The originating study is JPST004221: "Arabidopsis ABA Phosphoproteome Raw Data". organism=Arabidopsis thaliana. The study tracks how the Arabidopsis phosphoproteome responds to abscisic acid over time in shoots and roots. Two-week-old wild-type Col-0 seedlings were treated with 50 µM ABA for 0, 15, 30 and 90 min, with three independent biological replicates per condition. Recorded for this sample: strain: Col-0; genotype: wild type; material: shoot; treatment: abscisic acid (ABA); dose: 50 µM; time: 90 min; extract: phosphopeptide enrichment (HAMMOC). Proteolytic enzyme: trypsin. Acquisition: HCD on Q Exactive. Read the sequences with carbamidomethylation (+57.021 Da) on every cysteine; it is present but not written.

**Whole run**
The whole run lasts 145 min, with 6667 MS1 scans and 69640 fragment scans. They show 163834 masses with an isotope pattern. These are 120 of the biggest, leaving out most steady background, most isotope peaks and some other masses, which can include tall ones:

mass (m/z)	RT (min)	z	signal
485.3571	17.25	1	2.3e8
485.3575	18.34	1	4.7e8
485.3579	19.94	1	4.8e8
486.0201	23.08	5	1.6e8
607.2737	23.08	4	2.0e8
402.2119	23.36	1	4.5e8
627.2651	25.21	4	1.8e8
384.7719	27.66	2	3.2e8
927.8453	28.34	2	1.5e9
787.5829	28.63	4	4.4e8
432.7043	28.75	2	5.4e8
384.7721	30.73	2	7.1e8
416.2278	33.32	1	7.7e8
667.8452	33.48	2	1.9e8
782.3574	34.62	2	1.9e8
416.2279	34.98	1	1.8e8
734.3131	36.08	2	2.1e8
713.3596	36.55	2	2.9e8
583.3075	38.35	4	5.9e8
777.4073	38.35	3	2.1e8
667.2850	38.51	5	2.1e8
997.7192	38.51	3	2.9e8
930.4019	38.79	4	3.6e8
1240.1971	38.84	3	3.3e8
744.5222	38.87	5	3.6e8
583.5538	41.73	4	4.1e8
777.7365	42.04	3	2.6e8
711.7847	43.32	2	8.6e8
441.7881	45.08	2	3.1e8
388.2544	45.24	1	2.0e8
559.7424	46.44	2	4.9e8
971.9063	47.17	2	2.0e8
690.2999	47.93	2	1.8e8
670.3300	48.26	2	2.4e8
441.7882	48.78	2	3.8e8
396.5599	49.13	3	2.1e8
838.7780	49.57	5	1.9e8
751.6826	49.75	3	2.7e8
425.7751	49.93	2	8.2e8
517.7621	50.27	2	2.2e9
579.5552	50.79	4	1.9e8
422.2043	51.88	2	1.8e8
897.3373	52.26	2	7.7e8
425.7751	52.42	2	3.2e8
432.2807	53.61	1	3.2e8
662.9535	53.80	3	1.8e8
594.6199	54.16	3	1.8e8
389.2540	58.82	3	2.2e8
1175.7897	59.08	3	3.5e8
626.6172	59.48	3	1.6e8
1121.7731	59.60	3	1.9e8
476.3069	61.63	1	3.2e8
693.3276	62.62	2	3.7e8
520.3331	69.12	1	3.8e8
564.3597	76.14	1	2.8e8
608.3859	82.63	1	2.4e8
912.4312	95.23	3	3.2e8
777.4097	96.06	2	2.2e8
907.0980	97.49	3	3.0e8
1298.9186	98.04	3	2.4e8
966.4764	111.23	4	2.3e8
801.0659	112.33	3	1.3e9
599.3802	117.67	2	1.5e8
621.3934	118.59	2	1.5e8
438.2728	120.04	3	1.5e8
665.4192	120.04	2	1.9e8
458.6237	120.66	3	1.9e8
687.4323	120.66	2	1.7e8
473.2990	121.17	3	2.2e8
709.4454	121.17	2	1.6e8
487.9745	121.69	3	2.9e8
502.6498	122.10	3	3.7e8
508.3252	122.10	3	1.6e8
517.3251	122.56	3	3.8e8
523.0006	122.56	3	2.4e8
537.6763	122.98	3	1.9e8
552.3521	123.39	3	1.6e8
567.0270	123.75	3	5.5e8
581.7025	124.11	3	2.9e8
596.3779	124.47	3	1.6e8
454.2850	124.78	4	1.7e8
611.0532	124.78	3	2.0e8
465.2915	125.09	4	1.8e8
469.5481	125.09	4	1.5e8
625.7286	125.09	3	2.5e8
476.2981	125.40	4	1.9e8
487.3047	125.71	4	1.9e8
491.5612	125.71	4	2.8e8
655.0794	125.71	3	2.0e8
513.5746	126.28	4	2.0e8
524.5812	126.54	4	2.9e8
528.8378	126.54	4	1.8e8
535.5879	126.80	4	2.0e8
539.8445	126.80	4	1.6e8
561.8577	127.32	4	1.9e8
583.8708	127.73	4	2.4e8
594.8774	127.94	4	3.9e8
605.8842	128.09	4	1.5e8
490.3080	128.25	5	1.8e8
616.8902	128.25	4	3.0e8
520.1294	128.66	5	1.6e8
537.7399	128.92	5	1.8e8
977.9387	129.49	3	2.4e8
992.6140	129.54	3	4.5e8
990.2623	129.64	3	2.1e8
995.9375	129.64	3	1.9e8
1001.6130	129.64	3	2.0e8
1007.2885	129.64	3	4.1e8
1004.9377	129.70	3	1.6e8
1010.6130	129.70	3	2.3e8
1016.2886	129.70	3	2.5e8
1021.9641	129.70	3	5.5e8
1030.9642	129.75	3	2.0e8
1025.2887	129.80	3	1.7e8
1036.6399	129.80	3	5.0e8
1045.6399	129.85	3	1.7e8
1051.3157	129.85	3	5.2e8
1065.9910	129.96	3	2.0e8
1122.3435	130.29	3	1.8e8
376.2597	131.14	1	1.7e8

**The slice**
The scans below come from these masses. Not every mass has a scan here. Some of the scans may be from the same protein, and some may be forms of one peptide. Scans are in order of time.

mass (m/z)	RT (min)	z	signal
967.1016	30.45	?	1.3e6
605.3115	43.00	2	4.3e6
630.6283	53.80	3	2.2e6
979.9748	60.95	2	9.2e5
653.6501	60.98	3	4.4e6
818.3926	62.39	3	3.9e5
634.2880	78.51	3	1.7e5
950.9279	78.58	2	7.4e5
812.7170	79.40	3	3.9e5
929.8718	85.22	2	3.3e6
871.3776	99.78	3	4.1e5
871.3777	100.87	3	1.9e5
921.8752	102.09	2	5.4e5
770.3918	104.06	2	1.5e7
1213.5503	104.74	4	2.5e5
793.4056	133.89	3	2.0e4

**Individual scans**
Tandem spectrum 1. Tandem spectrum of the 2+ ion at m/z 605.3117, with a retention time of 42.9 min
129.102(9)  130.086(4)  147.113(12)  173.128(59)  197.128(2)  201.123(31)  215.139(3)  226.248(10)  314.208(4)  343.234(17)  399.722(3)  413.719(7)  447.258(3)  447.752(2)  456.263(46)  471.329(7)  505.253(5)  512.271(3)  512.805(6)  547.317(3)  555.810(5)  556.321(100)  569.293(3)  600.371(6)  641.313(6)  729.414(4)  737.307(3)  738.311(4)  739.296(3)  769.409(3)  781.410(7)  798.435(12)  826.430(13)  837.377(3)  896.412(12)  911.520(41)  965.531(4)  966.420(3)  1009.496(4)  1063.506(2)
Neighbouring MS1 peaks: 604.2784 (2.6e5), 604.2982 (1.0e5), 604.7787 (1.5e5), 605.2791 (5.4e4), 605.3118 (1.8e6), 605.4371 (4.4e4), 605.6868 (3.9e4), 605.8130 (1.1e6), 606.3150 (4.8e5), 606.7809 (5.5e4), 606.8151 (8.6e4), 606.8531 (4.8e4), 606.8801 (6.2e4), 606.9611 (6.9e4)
Fragment annotation:
* 147.113 = y1 +K
* 343.234 = y3 +PV
* 471.329 = y4 +K
* 600.371 = y5 +E
* 729.414 = y6 +E
* 896.412 = y7 +S[+79.9663]
* 1009.496 = y8 +I
* 505.253 = y8^2+
* 201.123 = b2 +SI
* 314.208 = b3 +I
* 739.296 = b6 +S[+79.9663]EE
* 1063.506 = b9 +KPV
* 129.102 = y1-H2O
* 130.086 = y1-NH3
* 798.435 = y7-H3PO4
* 399.722 = y7-H3PO4^2+
* 911.520 = y8-H3PO4
* 456.263 = y8-H3PO4^2+
* 512.805 = y9-H3PO4^2+
* 512.271 = b5-H3PO4
* 641.313 = b6-H3PO4
* 769.409 = b7-H3PO4
* 965.531 = b9-H3PO4
* 173.128 = a2
* 556.321 = precursor-H3PO4^2+
* 197.128 = PV internal
Putative peptide: SIIS[+79.9663]EEKPVK
Certainty: secure

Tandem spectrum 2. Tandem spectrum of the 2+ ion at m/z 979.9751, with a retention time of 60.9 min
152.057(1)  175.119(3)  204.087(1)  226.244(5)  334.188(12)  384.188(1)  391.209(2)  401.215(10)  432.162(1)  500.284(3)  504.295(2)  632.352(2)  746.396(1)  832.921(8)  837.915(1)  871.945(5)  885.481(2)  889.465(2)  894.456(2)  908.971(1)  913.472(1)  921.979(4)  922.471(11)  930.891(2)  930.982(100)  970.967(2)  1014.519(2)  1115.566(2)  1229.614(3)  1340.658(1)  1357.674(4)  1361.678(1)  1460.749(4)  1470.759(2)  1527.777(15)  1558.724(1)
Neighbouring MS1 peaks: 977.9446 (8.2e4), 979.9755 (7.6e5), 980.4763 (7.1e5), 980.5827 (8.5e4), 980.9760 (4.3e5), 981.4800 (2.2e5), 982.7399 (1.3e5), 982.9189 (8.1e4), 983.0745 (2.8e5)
Fragment annotation:
* 175.119 = y1 +R
* 401.215 = y3 +PE
* 500.284 = y4 +V
* 885.481 = y8
* 1014.519 = y9 +E
* 1115.566 = y10 +T
* 1229.614 = y11 +N
* 1357.674 = y12 +Q
* 1470.759 = y13 +L
* 1527.777 = y14 +G
* 832.921 = y15^2+ +H
* 889.465 = y16^2+ +L
* 432.162 = b3 +T[+79.9663]LH
* 1558.724 = b14
* 384.188 = y3-NH3
* 334.188 = b3-H3PO4
* 391.209 = b4-H3PO4
* 504.295 = b5-H3PO4
* 632.352 = b6-H3PO4
* 746.396 = b7-H3PO4
* 1361.678 = b13-H3PO4
* 1460.749 = b14-H3PO4
* 930.982 = precursor-H3PO4^2+
* 970.967 = precursor-H2O^2+
Putative peptide: T[+79.9663]LHGLQNTETANVVPER
Certainty: secure

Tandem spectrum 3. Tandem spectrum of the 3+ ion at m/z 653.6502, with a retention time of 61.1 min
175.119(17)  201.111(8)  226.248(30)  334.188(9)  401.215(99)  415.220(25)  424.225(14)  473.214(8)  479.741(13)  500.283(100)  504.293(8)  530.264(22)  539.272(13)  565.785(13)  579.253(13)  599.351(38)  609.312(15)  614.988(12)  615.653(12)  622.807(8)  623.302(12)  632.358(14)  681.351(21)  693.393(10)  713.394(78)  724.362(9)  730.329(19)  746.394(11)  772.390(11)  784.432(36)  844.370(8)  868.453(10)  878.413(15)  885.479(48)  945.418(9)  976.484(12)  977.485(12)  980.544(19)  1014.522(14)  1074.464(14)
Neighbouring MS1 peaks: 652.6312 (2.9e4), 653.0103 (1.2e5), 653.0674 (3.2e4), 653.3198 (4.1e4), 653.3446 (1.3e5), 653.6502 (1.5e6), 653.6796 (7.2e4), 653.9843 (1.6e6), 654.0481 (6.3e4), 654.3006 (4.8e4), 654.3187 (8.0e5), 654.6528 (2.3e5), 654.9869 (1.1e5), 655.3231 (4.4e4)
Same neutral mass as scan 2, in a different charge state and at about the same time. Shared peaks include that scan's y1, y3, y4, y8 and y9.
Fragment annotation:
* 175.119 = y1 +R
* 401.215 = y3 +PE
* 201.111 = y3^2+
* 500.283 = y4 +V
* 599.351 = y5 +V
* 713.394 = y6 +N
* 784.432 = y7 +A
* 885.479 = y8 +T
* 1014.522 = y9 +E
* 730.329 = b6
* 844.370 = b7 +N
* 945.418 = b8 +T
* 473.214 = b8^2+
* 1074.464 = b9 +E
* 868.453 = y8-NH3
* 334.188 = b3-H3PO4
* 504.293 = b5-H3PO4
* 632.358 = b6-H3PO4
* 746.394 = b7-H3PO4
* 424.225 = b8-H3PO4^2+
* 976.484 = b9-H3PO4
* 539.272 = b10-H3PO4^2+
* 579.253 = b10-H2O^2+
* 681.351 = b13-H3PO4^2+
* 977.485 = b9-H3PO4 isotope
Putative peptide: T[+79.9663]LHGLQNTETANVVPER
Certainty: secure

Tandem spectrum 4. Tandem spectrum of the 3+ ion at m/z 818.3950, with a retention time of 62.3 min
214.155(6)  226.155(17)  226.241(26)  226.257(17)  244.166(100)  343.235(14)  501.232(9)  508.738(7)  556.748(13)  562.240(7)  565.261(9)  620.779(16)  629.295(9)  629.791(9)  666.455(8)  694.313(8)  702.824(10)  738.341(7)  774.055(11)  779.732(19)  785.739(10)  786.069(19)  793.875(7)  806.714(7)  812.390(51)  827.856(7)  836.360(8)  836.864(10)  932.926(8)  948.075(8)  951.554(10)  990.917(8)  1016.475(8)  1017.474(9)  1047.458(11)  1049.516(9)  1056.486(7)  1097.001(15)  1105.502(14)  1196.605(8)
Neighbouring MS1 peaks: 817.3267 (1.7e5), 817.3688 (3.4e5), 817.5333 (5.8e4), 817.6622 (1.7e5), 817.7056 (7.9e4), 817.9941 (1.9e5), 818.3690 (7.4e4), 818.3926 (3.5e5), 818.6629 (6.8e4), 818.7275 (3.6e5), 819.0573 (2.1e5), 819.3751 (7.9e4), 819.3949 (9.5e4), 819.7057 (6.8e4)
Fragment annotation:
* 244.166 = y2 +PK
* 343.235 = y3 +V
* 666.455 = y6 +PIL
* 1196.605 = y10
* 501.232 = b8^2+
* 565.261 = b9^2+ +Q
* 629.295 = b10^2+ +Q
* 702.824 = b11^2+ +F
* 1105.502 = b18^2+
* 226.155 = y2-H2O
* 951.554 = y9-H3PO4
* 556.748 = b9-NH3^2+
* 620.779 = b10-NH3^2+
* 694.313 = b11-NH3^2+
* 990.917 = b16-NH3^2+
* 1047.458 = b17-NH3^2+
* 1097.001 = b18-NH3^2+
* 214.155 = a2
* 785.739 = precursor-H3PO4^3+
* 812.390 = precursor-H2O^3+
* 786.069 = precursor-H3PO4^3+ isotope
Putative peptide: QLHQDHNQQQFSS[+79.9663]EPILVPK
Certainty: uncertain
Alternative assignments: QLHQDHNQQQFS[+79.9663]SEPILVPK (outside chance)
Localization is not certain.

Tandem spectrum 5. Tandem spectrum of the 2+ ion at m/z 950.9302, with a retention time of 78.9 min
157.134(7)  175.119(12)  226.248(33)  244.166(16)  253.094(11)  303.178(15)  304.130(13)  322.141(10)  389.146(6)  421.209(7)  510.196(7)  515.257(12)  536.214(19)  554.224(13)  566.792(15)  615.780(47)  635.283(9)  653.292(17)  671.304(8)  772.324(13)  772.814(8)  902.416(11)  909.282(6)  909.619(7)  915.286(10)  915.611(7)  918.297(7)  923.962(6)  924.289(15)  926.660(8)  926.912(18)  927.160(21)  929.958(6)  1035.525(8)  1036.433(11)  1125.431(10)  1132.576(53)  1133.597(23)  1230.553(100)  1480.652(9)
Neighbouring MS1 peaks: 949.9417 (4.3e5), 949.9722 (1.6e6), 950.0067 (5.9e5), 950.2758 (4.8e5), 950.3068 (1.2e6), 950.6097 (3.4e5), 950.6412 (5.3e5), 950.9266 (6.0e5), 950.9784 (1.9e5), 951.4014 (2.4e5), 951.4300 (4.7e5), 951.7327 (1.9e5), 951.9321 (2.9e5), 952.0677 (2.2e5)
Fragment annotation:
* 175.119 = y1 +R
* 303.178 = y2 +Q
* 515.257 = y4 +PD
* 1230.553 = y11
* 615.780 = y11^2+
* 1480.652 = y13 +SY
* 322.141 = b3 +SSF
* 421.209 = b4 +V
* 671.304 = b6 +SY
* 1035.525 = y10-H3PO4
* 1132.576 = y11-H3PO4
* 566.792 = y11-H3PO4^2+
* 304.130 = b3-H2O
* 653.292 = b6-H2O
Putative peptide: SSFVSYPPPGSIS[+79.9663]PDQR
Certainty: probable
Alternative assignments: SSFVSYPPPGS[+79.9663]ISPDQR (outside chance)
Localization is not certain.

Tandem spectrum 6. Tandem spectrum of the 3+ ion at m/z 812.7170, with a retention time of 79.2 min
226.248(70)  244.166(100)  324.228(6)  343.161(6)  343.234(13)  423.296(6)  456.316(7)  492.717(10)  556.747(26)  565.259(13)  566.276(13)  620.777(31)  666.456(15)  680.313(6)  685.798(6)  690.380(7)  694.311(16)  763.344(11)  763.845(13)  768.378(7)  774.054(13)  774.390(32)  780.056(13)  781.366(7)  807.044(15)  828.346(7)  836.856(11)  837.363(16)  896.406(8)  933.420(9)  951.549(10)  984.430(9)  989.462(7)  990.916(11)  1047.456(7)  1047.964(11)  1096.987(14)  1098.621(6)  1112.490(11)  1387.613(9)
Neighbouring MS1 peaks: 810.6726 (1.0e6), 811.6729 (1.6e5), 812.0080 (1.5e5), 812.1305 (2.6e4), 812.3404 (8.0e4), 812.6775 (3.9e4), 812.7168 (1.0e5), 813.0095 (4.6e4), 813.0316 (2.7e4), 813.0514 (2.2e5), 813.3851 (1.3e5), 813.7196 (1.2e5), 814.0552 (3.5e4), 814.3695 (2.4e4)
Fragment annotation:
* 244.166 = y2 +PK
* 343.234 = y3 +V
* 456.316 = y4 +L
* 666.456 = y6 +PI
* 984.430 = b8
* 492.717 = b8^2+
* 1112.490 = b9 +Q
* 556.747 = b9^2+
* 620.777 = b10^2+ +Q
* 1387.613 = b11 +F
* 694.311 = b11^2+
* 990.916 = b16^2+
* 1047.456 = b17^2+ +L
* 1096.987 = b18^2+ +V
* 951.549 = y9-H3PO4
* 1098.621 = y10-H3PO4
* 685.798 = b11-NH3^2+
* 836.856 = b14-H3PO4^2+
* 780.056 = precursor-H3PO4^3+
* 807.044 = precursor-NH3^3+
* 324.228 = PIL internal
* 423.296 = PILV internal
* 837.363 = b14-H3PO4^2+ isotope
* 1047.964 = b17^2+ isotope
Putative peptide: [-17.0265]-QLHQDHNQQQFSS[+79.9663]EPILVPK
Certainty: favoured
Alternative assignments: [-17.0265]-QLHQDHNQQQFS[+79.9663]SEPILVPK (outside chance)
Localization is not certain.

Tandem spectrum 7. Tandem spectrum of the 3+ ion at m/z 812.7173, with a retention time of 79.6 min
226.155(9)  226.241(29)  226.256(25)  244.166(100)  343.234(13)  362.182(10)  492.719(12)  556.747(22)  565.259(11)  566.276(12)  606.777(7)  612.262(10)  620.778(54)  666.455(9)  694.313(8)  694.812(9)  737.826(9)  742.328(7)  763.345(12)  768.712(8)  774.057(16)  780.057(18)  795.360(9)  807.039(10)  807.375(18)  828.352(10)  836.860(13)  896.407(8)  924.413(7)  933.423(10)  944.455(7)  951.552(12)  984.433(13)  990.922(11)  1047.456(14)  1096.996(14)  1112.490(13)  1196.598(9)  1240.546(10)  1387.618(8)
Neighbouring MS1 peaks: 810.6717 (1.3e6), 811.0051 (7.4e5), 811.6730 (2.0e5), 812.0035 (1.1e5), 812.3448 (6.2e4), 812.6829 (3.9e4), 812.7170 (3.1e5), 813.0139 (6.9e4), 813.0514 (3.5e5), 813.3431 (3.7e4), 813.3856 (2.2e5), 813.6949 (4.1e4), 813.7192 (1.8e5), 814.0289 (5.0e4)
Fragment annotation:
* 244.166 = y2 +PK
* 343.234 = y3 +V
* 666.455 = y6 +PIL
* 1196.598 = y10
* 362.182 = b3 +[-17.0265]-QLH
* 742.328 = b6 +QDH
* 984.433 = b8 +NQ
* 492.719 = b8^2+
* 1112.490 = b9 +Q
* 556.747 = b9^2+
* 1240.546 = b10 +Q
* 620.778 = b10^2+
* 1387.618 = b11 +F
* 694.313 = b11^2+
* 737.826 = b12^2+ +S
* 990.922 = b16^2+
* 1047.456 = b17^2+ +L
* 1096.996 = b18^2+ +V
* 226.155 = y2-H2O
* 951.552 = y9-H3PO4
* 612.262 = b10-NH3^2+
* 836.860 = b14-H3PO4^2+
* 780.057 = precursor-H3PO4^3+
* 807.039 = precursor-NH3^3+
* 694.812 = b11^2+ isotope
* 807.375 = precursor-NH3^3+ isotope
Putative peptide: [-17.0265]-QLHQDHNQQQFSS[+79.9663]EPILVPK
Certainty: probable
Alternative assignments: [-17.0265]-QLHQDHNQQQFS[+79.9663]SEPILVPK (outside chance)
Localization is not certain.

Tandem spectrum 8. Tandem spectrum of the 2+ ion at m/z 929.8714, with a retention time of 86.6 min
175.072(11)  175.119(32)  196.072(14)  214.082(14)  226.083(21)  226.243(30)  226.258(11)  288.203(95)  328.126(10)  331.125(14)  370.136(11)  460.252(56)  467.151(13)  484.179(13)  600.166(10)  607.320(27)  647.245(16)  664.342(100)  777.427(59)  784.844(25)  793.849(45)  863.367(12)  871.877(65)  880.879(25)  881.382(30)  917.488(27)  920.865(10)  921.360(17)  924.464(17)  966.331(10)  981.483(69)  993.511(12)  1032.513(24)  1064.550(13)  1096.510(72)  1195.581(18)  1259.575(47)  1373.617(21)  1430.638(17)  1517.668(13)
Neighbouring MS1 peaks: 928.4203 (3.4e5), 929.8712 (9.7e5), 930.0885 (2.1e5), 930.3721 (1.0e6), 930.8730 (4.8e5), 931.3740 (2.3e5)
Fragment annotation:
* 175.119 = y1 +R
* 288.203 = y2 +L
* 460.252 = y4 +GD
* 607.320 = y5 +F
* 664.342 = y6 +G
* 777.427 = y7 +L
* 924.464 = y8 +M[+15.9949]
* 981.483 = y9 +G
* 1096.510 = y10 +D
* 1259.575 = y11 +Y
* 1373.617 = y12 +N
* 1430.638 = y13 +G
* 1517.668 = y14 +S
* 175.072 = b2 +SS
* 600.166 = b6
* 917.488 = y9-CH4SO
* 1032.513 = y10-CH4SO
* 1195.581 = y11-CH4SO
* 793.849 = y15-H3PO4^2+
* 331.125 = b4-H3PO4
* 880.879 = precursor-H3PO4^2+
* 920.865 = precursor-H2O^2+
* 921.360 = precursor-NH3^2+
* 881.382 = precursor-H3PO4^2+ isotope
Putative peptide: SSS[+79.9663]SGNYDGM[+15.9949]LGFGDLR
Certainty: probable
Alternative assignments: SSSS[+79.9663]GNYDGM[+15.9949]LGFGDLR (outside chance)
Localization is not certain.

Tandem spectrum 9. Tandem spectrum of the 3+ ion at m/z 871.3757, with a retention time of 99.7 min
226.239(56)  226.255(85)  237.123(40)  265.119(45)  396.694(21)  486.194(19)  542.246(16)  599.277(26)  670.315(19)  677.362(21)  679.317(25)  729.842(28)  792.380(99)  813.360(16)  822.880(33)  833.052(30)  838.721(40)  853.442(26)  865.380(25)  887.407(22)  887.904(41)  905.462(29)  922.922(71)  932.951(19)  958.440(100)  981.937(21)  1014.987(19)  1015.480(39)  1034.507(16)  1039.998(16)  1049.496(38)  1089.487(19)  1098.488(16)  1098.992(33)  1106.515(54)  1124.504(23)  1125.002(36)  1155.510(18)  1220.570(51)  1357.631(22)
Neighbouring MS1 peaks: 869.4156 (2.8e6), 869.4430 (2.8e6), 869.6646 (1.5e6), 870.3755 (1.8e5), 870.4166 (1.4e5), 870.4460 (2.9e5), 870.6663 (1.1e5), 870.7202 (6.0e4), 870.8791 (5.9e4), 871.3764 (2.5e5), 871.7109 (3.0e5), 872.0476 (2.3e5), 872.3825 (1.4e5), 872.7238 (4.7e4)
Fragment annotation:
* 792.380 = y6
* 396.694 = y6^2+
* 905.462 = y7 +L
* 1034.507 = y8 +E
* 1220.570 = y10 +GE
* 1357.631 = y11 +H
* 679.317 = y11^2+
* 729.842 = y12^2+ +T
* 822.880 = y13^2+ +W
* 887.407 = y14^2+ +E
* 922.922 = y15^2+ +A
* 958.440 = y16^2+ +A
* 1014.987 = y17^2+ +L
* 1098.488 = y18^2+ +S[+79.9663]
* 1155.510 = y19^2+ +N
* 813.360 = y20^3+ +Q
* 1049.496 = y18-H3PO4^2+
* 1089.487 = y18-H2O^2+
* 1106.515 = y19-H3PO4^2+
* 486.194 = b5-H3PO4
* 599.277 = b6-H3PO4
* 670.315 = b7-H3PO4
* 838.721 = precursor-H3PO4^3+
* 865.380 = precursor-H2O^3+
* 887.904 = y14^2+ isotope
* 1015.480 = y17^2+ isotope
* 1098.992 = y18^2+ isotope
Putative peptide: SSQNS[+79.9663]LAAEWTHGEELPNWYGR
Certainty: secure

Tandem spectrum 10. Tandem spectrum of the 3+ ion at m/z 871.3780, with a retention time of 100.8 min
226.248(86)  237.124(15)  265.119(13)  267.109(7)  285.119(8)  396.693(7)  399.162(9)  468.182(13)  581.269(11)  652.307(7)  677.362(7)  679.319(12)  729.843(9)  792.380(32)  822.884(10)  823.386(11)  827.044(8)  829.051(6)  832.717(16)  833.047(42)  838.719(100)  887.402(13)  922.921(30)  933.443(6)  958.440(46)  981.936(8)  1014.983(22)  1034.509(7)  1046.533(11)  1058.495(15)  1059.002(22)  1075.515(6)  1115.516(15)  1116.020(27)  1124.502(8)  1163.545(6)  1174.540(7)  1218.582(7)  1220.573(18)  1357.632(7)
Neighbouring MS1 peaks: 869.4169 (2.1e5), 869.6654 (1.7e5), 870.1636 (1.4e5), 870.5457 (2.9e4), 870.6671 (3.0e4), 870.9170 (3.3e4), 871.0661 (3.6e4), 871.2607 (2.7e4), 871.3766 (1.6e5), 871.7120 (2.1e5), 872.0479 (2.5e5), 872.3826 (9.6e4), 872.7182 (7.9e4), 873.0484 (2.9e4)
Same precursor as scan 9. A modification may sit on another residue here, which would move the fragments between the two sites. Shared peaks include scan 9's y11, y11^2+, y12^2+, y13^2+, y14^2+, y15^2+, y16^2+ and y17^2+.
Fragment annotation:
* 792.380 = y6
* 396.693 = y6^2+
* 1034.509 = y8 +EL
* 1163.545 = y9 +E
* 1220.573 = y10 +G
* 1357.632 = y11 +H
* 679.319 = y11^2+
* 729.843 = y12^2+ +T
* 822.884 = y13^2+ +W
* 887.402 = y14^2+ +E
* 922.921 = y15^2+ +A
* 958.440 = y16^2+ +A
* 1014.983 = y17^2+ +L
* 1058.495 = y18^2+ +S
* 1115.516 = y19^2+ +N
* 285.119 = b3-H3PO4
* 399.162 = b4-H3PO4
* 838.719 = precursor-H3PO4^3+
* 823.386 = y13^2+ isotope
* 1059.002 = y18^2+ isotope
* 1116.020 = y19^2+ isotope
Putative peptide: S[+79.9663]SQNSLAAEWTHGEELPNWYGR
Certainty: favoured
Alternative assignments: SS[+79.9663]QNSLAAEWTHGEELPNWYGR (outside chance)
Localization is not certain.

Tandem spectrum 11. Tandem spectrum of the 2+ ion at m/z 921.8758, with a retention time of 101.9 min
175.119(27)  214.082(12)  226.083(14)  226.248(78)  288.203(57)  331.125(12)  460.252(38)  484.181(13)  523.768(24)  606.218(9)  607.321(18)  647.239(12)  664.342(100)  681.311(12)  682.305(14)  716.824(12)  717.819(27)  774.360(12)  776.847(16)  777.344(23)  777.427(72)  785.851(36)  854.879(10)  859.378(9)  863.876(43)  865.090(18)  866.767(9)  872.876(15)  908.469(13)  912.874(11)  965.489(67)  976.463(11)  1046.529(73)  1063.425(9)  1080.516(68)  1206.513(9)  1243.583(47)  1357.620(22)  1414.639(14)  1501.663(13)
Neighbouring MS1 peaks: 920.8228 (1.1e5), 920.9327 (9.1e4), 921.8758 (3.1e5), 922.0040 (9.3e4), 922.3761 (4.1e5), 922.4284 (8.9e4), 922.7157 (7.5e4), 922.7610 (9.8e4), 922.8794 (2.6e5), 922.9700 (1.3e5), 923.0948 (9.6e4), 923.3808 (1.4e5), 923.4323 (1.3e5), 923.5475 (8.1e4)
Compared with scan 8, this peptide measures about 15.99 Da lighter. The peaks in common include that scan's y1, y2, y4, y5, y6 and y7. Moved by the same mass: that scan's y8 to 908.469, y9 to 965.489, y10 to 1080.516, y11 to 1243.583, y12 to 1357.620.
Fragment annotation:
* 175.119 = y1 +R
* 288.203 = y2 +L
* 460.252 = y4 +GD
* 607.321 = y5 +F
* 664.342 = y6 +G
* 777.427 = y7 +L
* 908.469 = y8 +M
* 965.489 = y9 +G
* 1080.516 = y10 +D
* 1243.583 = y11 +Y
* 1357.620 = y12 +N
* 1414.639 = y13 +G
* 1501.663 = y14 +S
* 785.851 = y15-H3PO4^2+
* 331.125 = b4-H3PO4
* 912.874 = precursor-H2O^2+
Putative peptide: SSS[+79.9663]SGNYDGMLGFGDLR
Certainty: uncertain
Alternative assignments: SS[+79.9663]SSGNYDGMLGFGDLR (outside chance); SSSS[+79.9663]GNYDGMLGFGDLR (outside chance); S[+79.9663]SSSGNYDGMLGFGDLR (outside chance)
Localization is not certain.

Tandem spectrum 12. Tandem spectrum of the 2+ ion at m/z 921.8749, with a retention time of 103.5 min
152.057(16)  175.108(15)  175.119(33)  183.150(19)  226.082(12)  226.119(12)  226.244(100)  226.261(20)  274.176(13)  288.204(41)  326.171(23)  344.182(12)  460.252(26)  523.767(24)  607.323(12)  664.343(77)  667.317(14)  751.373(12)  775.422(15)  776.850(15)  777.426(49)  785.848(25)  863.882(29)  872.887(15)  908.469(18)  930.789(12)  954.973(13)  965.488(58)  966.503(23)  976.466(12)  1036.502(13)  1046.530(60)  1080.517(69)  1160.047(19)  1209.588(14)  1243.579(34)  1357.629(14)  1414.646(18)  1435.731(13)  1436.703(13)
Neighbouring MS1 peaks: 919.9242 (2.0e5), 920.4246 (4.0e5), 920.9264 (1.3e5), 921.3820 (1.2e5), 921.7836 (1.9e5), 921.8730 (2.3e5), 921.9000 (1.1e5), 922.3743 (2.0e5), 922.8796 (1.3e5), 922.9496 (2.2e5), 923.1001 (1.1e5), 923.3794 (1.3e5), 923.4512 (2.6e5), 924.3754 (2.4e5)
Fragment annotation:
* 175.119 = y1 +R
* 288.204 = y2 +L
* 460.252 = y4 +GD
* 607.323 = y5 +F
* 664.343 = y6 +G
* 777.426 = y7 +L
* 908.469 = y8 +M
* 965.488 = y9 +G
* 1080.517 = y10 +D
* 1243.579 = y11 +Y
* 1357.629 = y12 +N
* 1414.646 = y13 +G
* 785.848 = y15-H3PO4^2+
* 872.887 = precursor-H3PO4^2+
Putative peptide: SSS[+79.9663]SGNYDGMLGFGDLR
Certainty: outside chance
Alternative assignments: SSSS[+79.9663]GNYDGMLGFGDLR (outside chance); SS[+79.9663]SSGNYDGMLGFGDLR (outside chance); S[+79.9663]SSSGNYDGMLGFGDLR (outside chance)
Localization is not certain.

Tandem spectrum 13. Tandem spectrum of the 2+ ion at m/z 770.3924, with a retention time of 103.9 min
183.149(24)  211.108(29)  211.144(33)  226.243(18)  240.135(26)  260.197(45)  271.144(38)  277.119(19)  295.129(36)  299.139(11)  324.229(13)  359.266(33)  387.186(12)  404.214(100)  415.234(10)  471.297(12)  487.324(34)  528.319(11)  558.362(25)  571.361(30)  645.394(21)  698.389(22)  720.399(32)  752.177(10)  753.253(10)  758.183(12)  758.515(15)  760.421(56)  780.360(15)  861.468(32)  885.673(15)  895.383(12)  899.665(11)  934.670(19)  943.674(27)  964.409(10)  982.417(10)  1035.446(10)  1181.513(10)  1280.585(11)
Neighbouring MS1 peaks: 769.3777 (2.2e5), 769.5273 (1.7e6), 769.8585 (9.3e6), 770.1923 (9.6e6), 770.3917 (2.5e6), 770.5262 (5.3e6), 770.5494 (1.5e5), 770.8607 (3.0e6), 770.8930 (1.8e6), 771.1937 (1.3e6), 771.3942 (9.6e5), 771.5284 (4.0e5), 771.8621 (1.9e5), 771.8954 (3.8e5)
Fragment annotation: nothing assigned
Putative peptide: unidentified

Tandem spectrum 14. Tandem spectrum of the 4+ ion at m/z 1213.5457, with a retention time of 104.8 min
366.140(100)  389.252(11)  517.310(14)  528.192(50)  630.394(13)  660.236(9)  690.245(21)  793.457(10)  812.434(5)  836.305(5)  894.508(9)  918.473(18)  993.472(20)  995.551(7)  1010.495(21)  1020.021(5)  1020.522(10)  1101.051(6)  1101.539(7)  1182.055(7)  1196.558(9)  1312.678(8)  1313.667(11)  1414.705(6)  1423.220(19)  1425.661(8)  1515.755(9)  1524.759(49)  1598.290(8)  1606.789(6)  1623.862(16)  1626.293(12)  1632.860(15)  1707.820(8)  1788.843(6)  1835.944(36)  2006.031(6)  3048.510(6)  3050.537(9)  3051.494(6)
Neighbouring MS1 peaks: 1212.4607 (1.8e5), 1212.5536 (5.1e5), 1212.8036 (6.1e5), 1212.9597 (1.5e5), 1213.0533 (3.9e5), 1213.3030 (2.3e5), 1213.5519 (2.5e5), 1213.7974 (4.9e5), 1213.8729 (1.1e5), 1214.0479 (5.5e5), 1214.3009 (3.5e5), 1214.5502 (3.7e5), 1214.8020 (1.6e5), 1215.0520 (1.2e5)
Fragment annotation: nothing assigned
Putative peptide: no peptide assigned

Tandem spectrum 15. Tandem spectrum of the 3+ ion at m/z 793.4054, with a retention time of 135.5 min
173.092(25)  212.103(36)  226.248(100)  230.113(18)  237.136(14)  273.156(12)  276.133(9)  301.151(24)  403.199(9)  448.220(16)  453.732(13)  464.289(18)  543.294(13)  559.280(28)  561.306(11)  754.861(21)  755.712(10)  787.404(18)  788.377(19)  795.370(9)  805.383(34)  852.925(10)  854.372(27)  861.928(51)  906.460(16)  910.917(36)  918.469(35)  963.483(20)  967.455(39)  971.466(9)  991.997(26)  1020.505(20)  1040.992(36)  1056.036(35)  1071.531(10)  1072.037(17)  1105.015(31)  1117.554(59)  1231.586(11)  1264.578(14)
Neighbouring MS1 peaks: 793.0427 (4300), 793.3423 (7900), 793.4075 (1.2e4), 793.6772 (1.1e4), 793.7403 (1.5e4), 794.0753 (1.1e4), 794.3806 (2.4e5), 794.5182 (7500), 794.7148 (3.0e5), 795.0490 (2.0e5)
Fragment annotation: nothing assigned
Putative peptide: not identified

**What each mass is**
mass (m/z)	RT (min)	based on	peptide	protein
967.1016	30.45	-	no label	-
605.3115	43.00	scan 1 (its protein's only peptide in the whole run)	SIIS[+79.9663]EEKPVK	Uncharacterized protein (A0A178V5H4) (rests on one peptide)
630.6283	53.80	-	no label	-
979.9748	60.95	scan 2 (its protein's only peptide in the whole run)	T[+79.9663]LHGLQNTETANVVPER	AHA3 (rests on one peptide)
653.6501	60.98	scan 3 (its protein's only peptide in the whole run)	T[+79.9663]LHGLQNTETANVVPER	AHA3 (rests on one peptide)
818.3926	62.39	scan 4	QLHQDHNQQQFSS[+79.9663]EPILVPK (site uncertain)	PAT1
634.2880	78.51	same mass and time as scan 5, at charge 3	SSFVSYPPPGSIS[+79.9663]PDQR (site uncertain)	PAT1
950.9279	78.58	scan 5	SSFVSYPPPGSIS[+79.9663]PDQR (site uncertain)	PAT1
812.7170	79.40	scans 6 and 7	[-17.0265]-QLHQDHNQQQFSS[+79.9663]EPILVPK (site uncertain)	PAT1
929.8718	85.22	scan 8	SSS[+79.9663]SGNYDGM[+15.9949]LGFGDLR (site uncertain)	PAT1
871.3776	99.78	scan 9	SSQNS[+79.9663]LAAEWTHGEELPNWYGR	PAT1
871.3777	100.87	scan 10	S[+79.9663]SQNSLAAEWTHGEELPNWYGR (site uncertain)	PAT1
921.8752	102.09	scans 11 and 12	SSS[+79.9663]SGNYDGMLGFGDLR (site uncertain)	PAT1
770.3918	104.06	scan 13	no label	-
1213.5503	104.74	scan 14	no label	-
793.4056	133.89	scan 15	no label	-

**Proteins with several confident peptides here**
- Scans 4, 5, 6, 7, 8, 9, 10, 11 and 12: 4 peptides of Protein PAT1 homolog (PAT1, Q0WPK4). These scans cover residues 113-134, 176-212 and 340-356 of its 793 residues.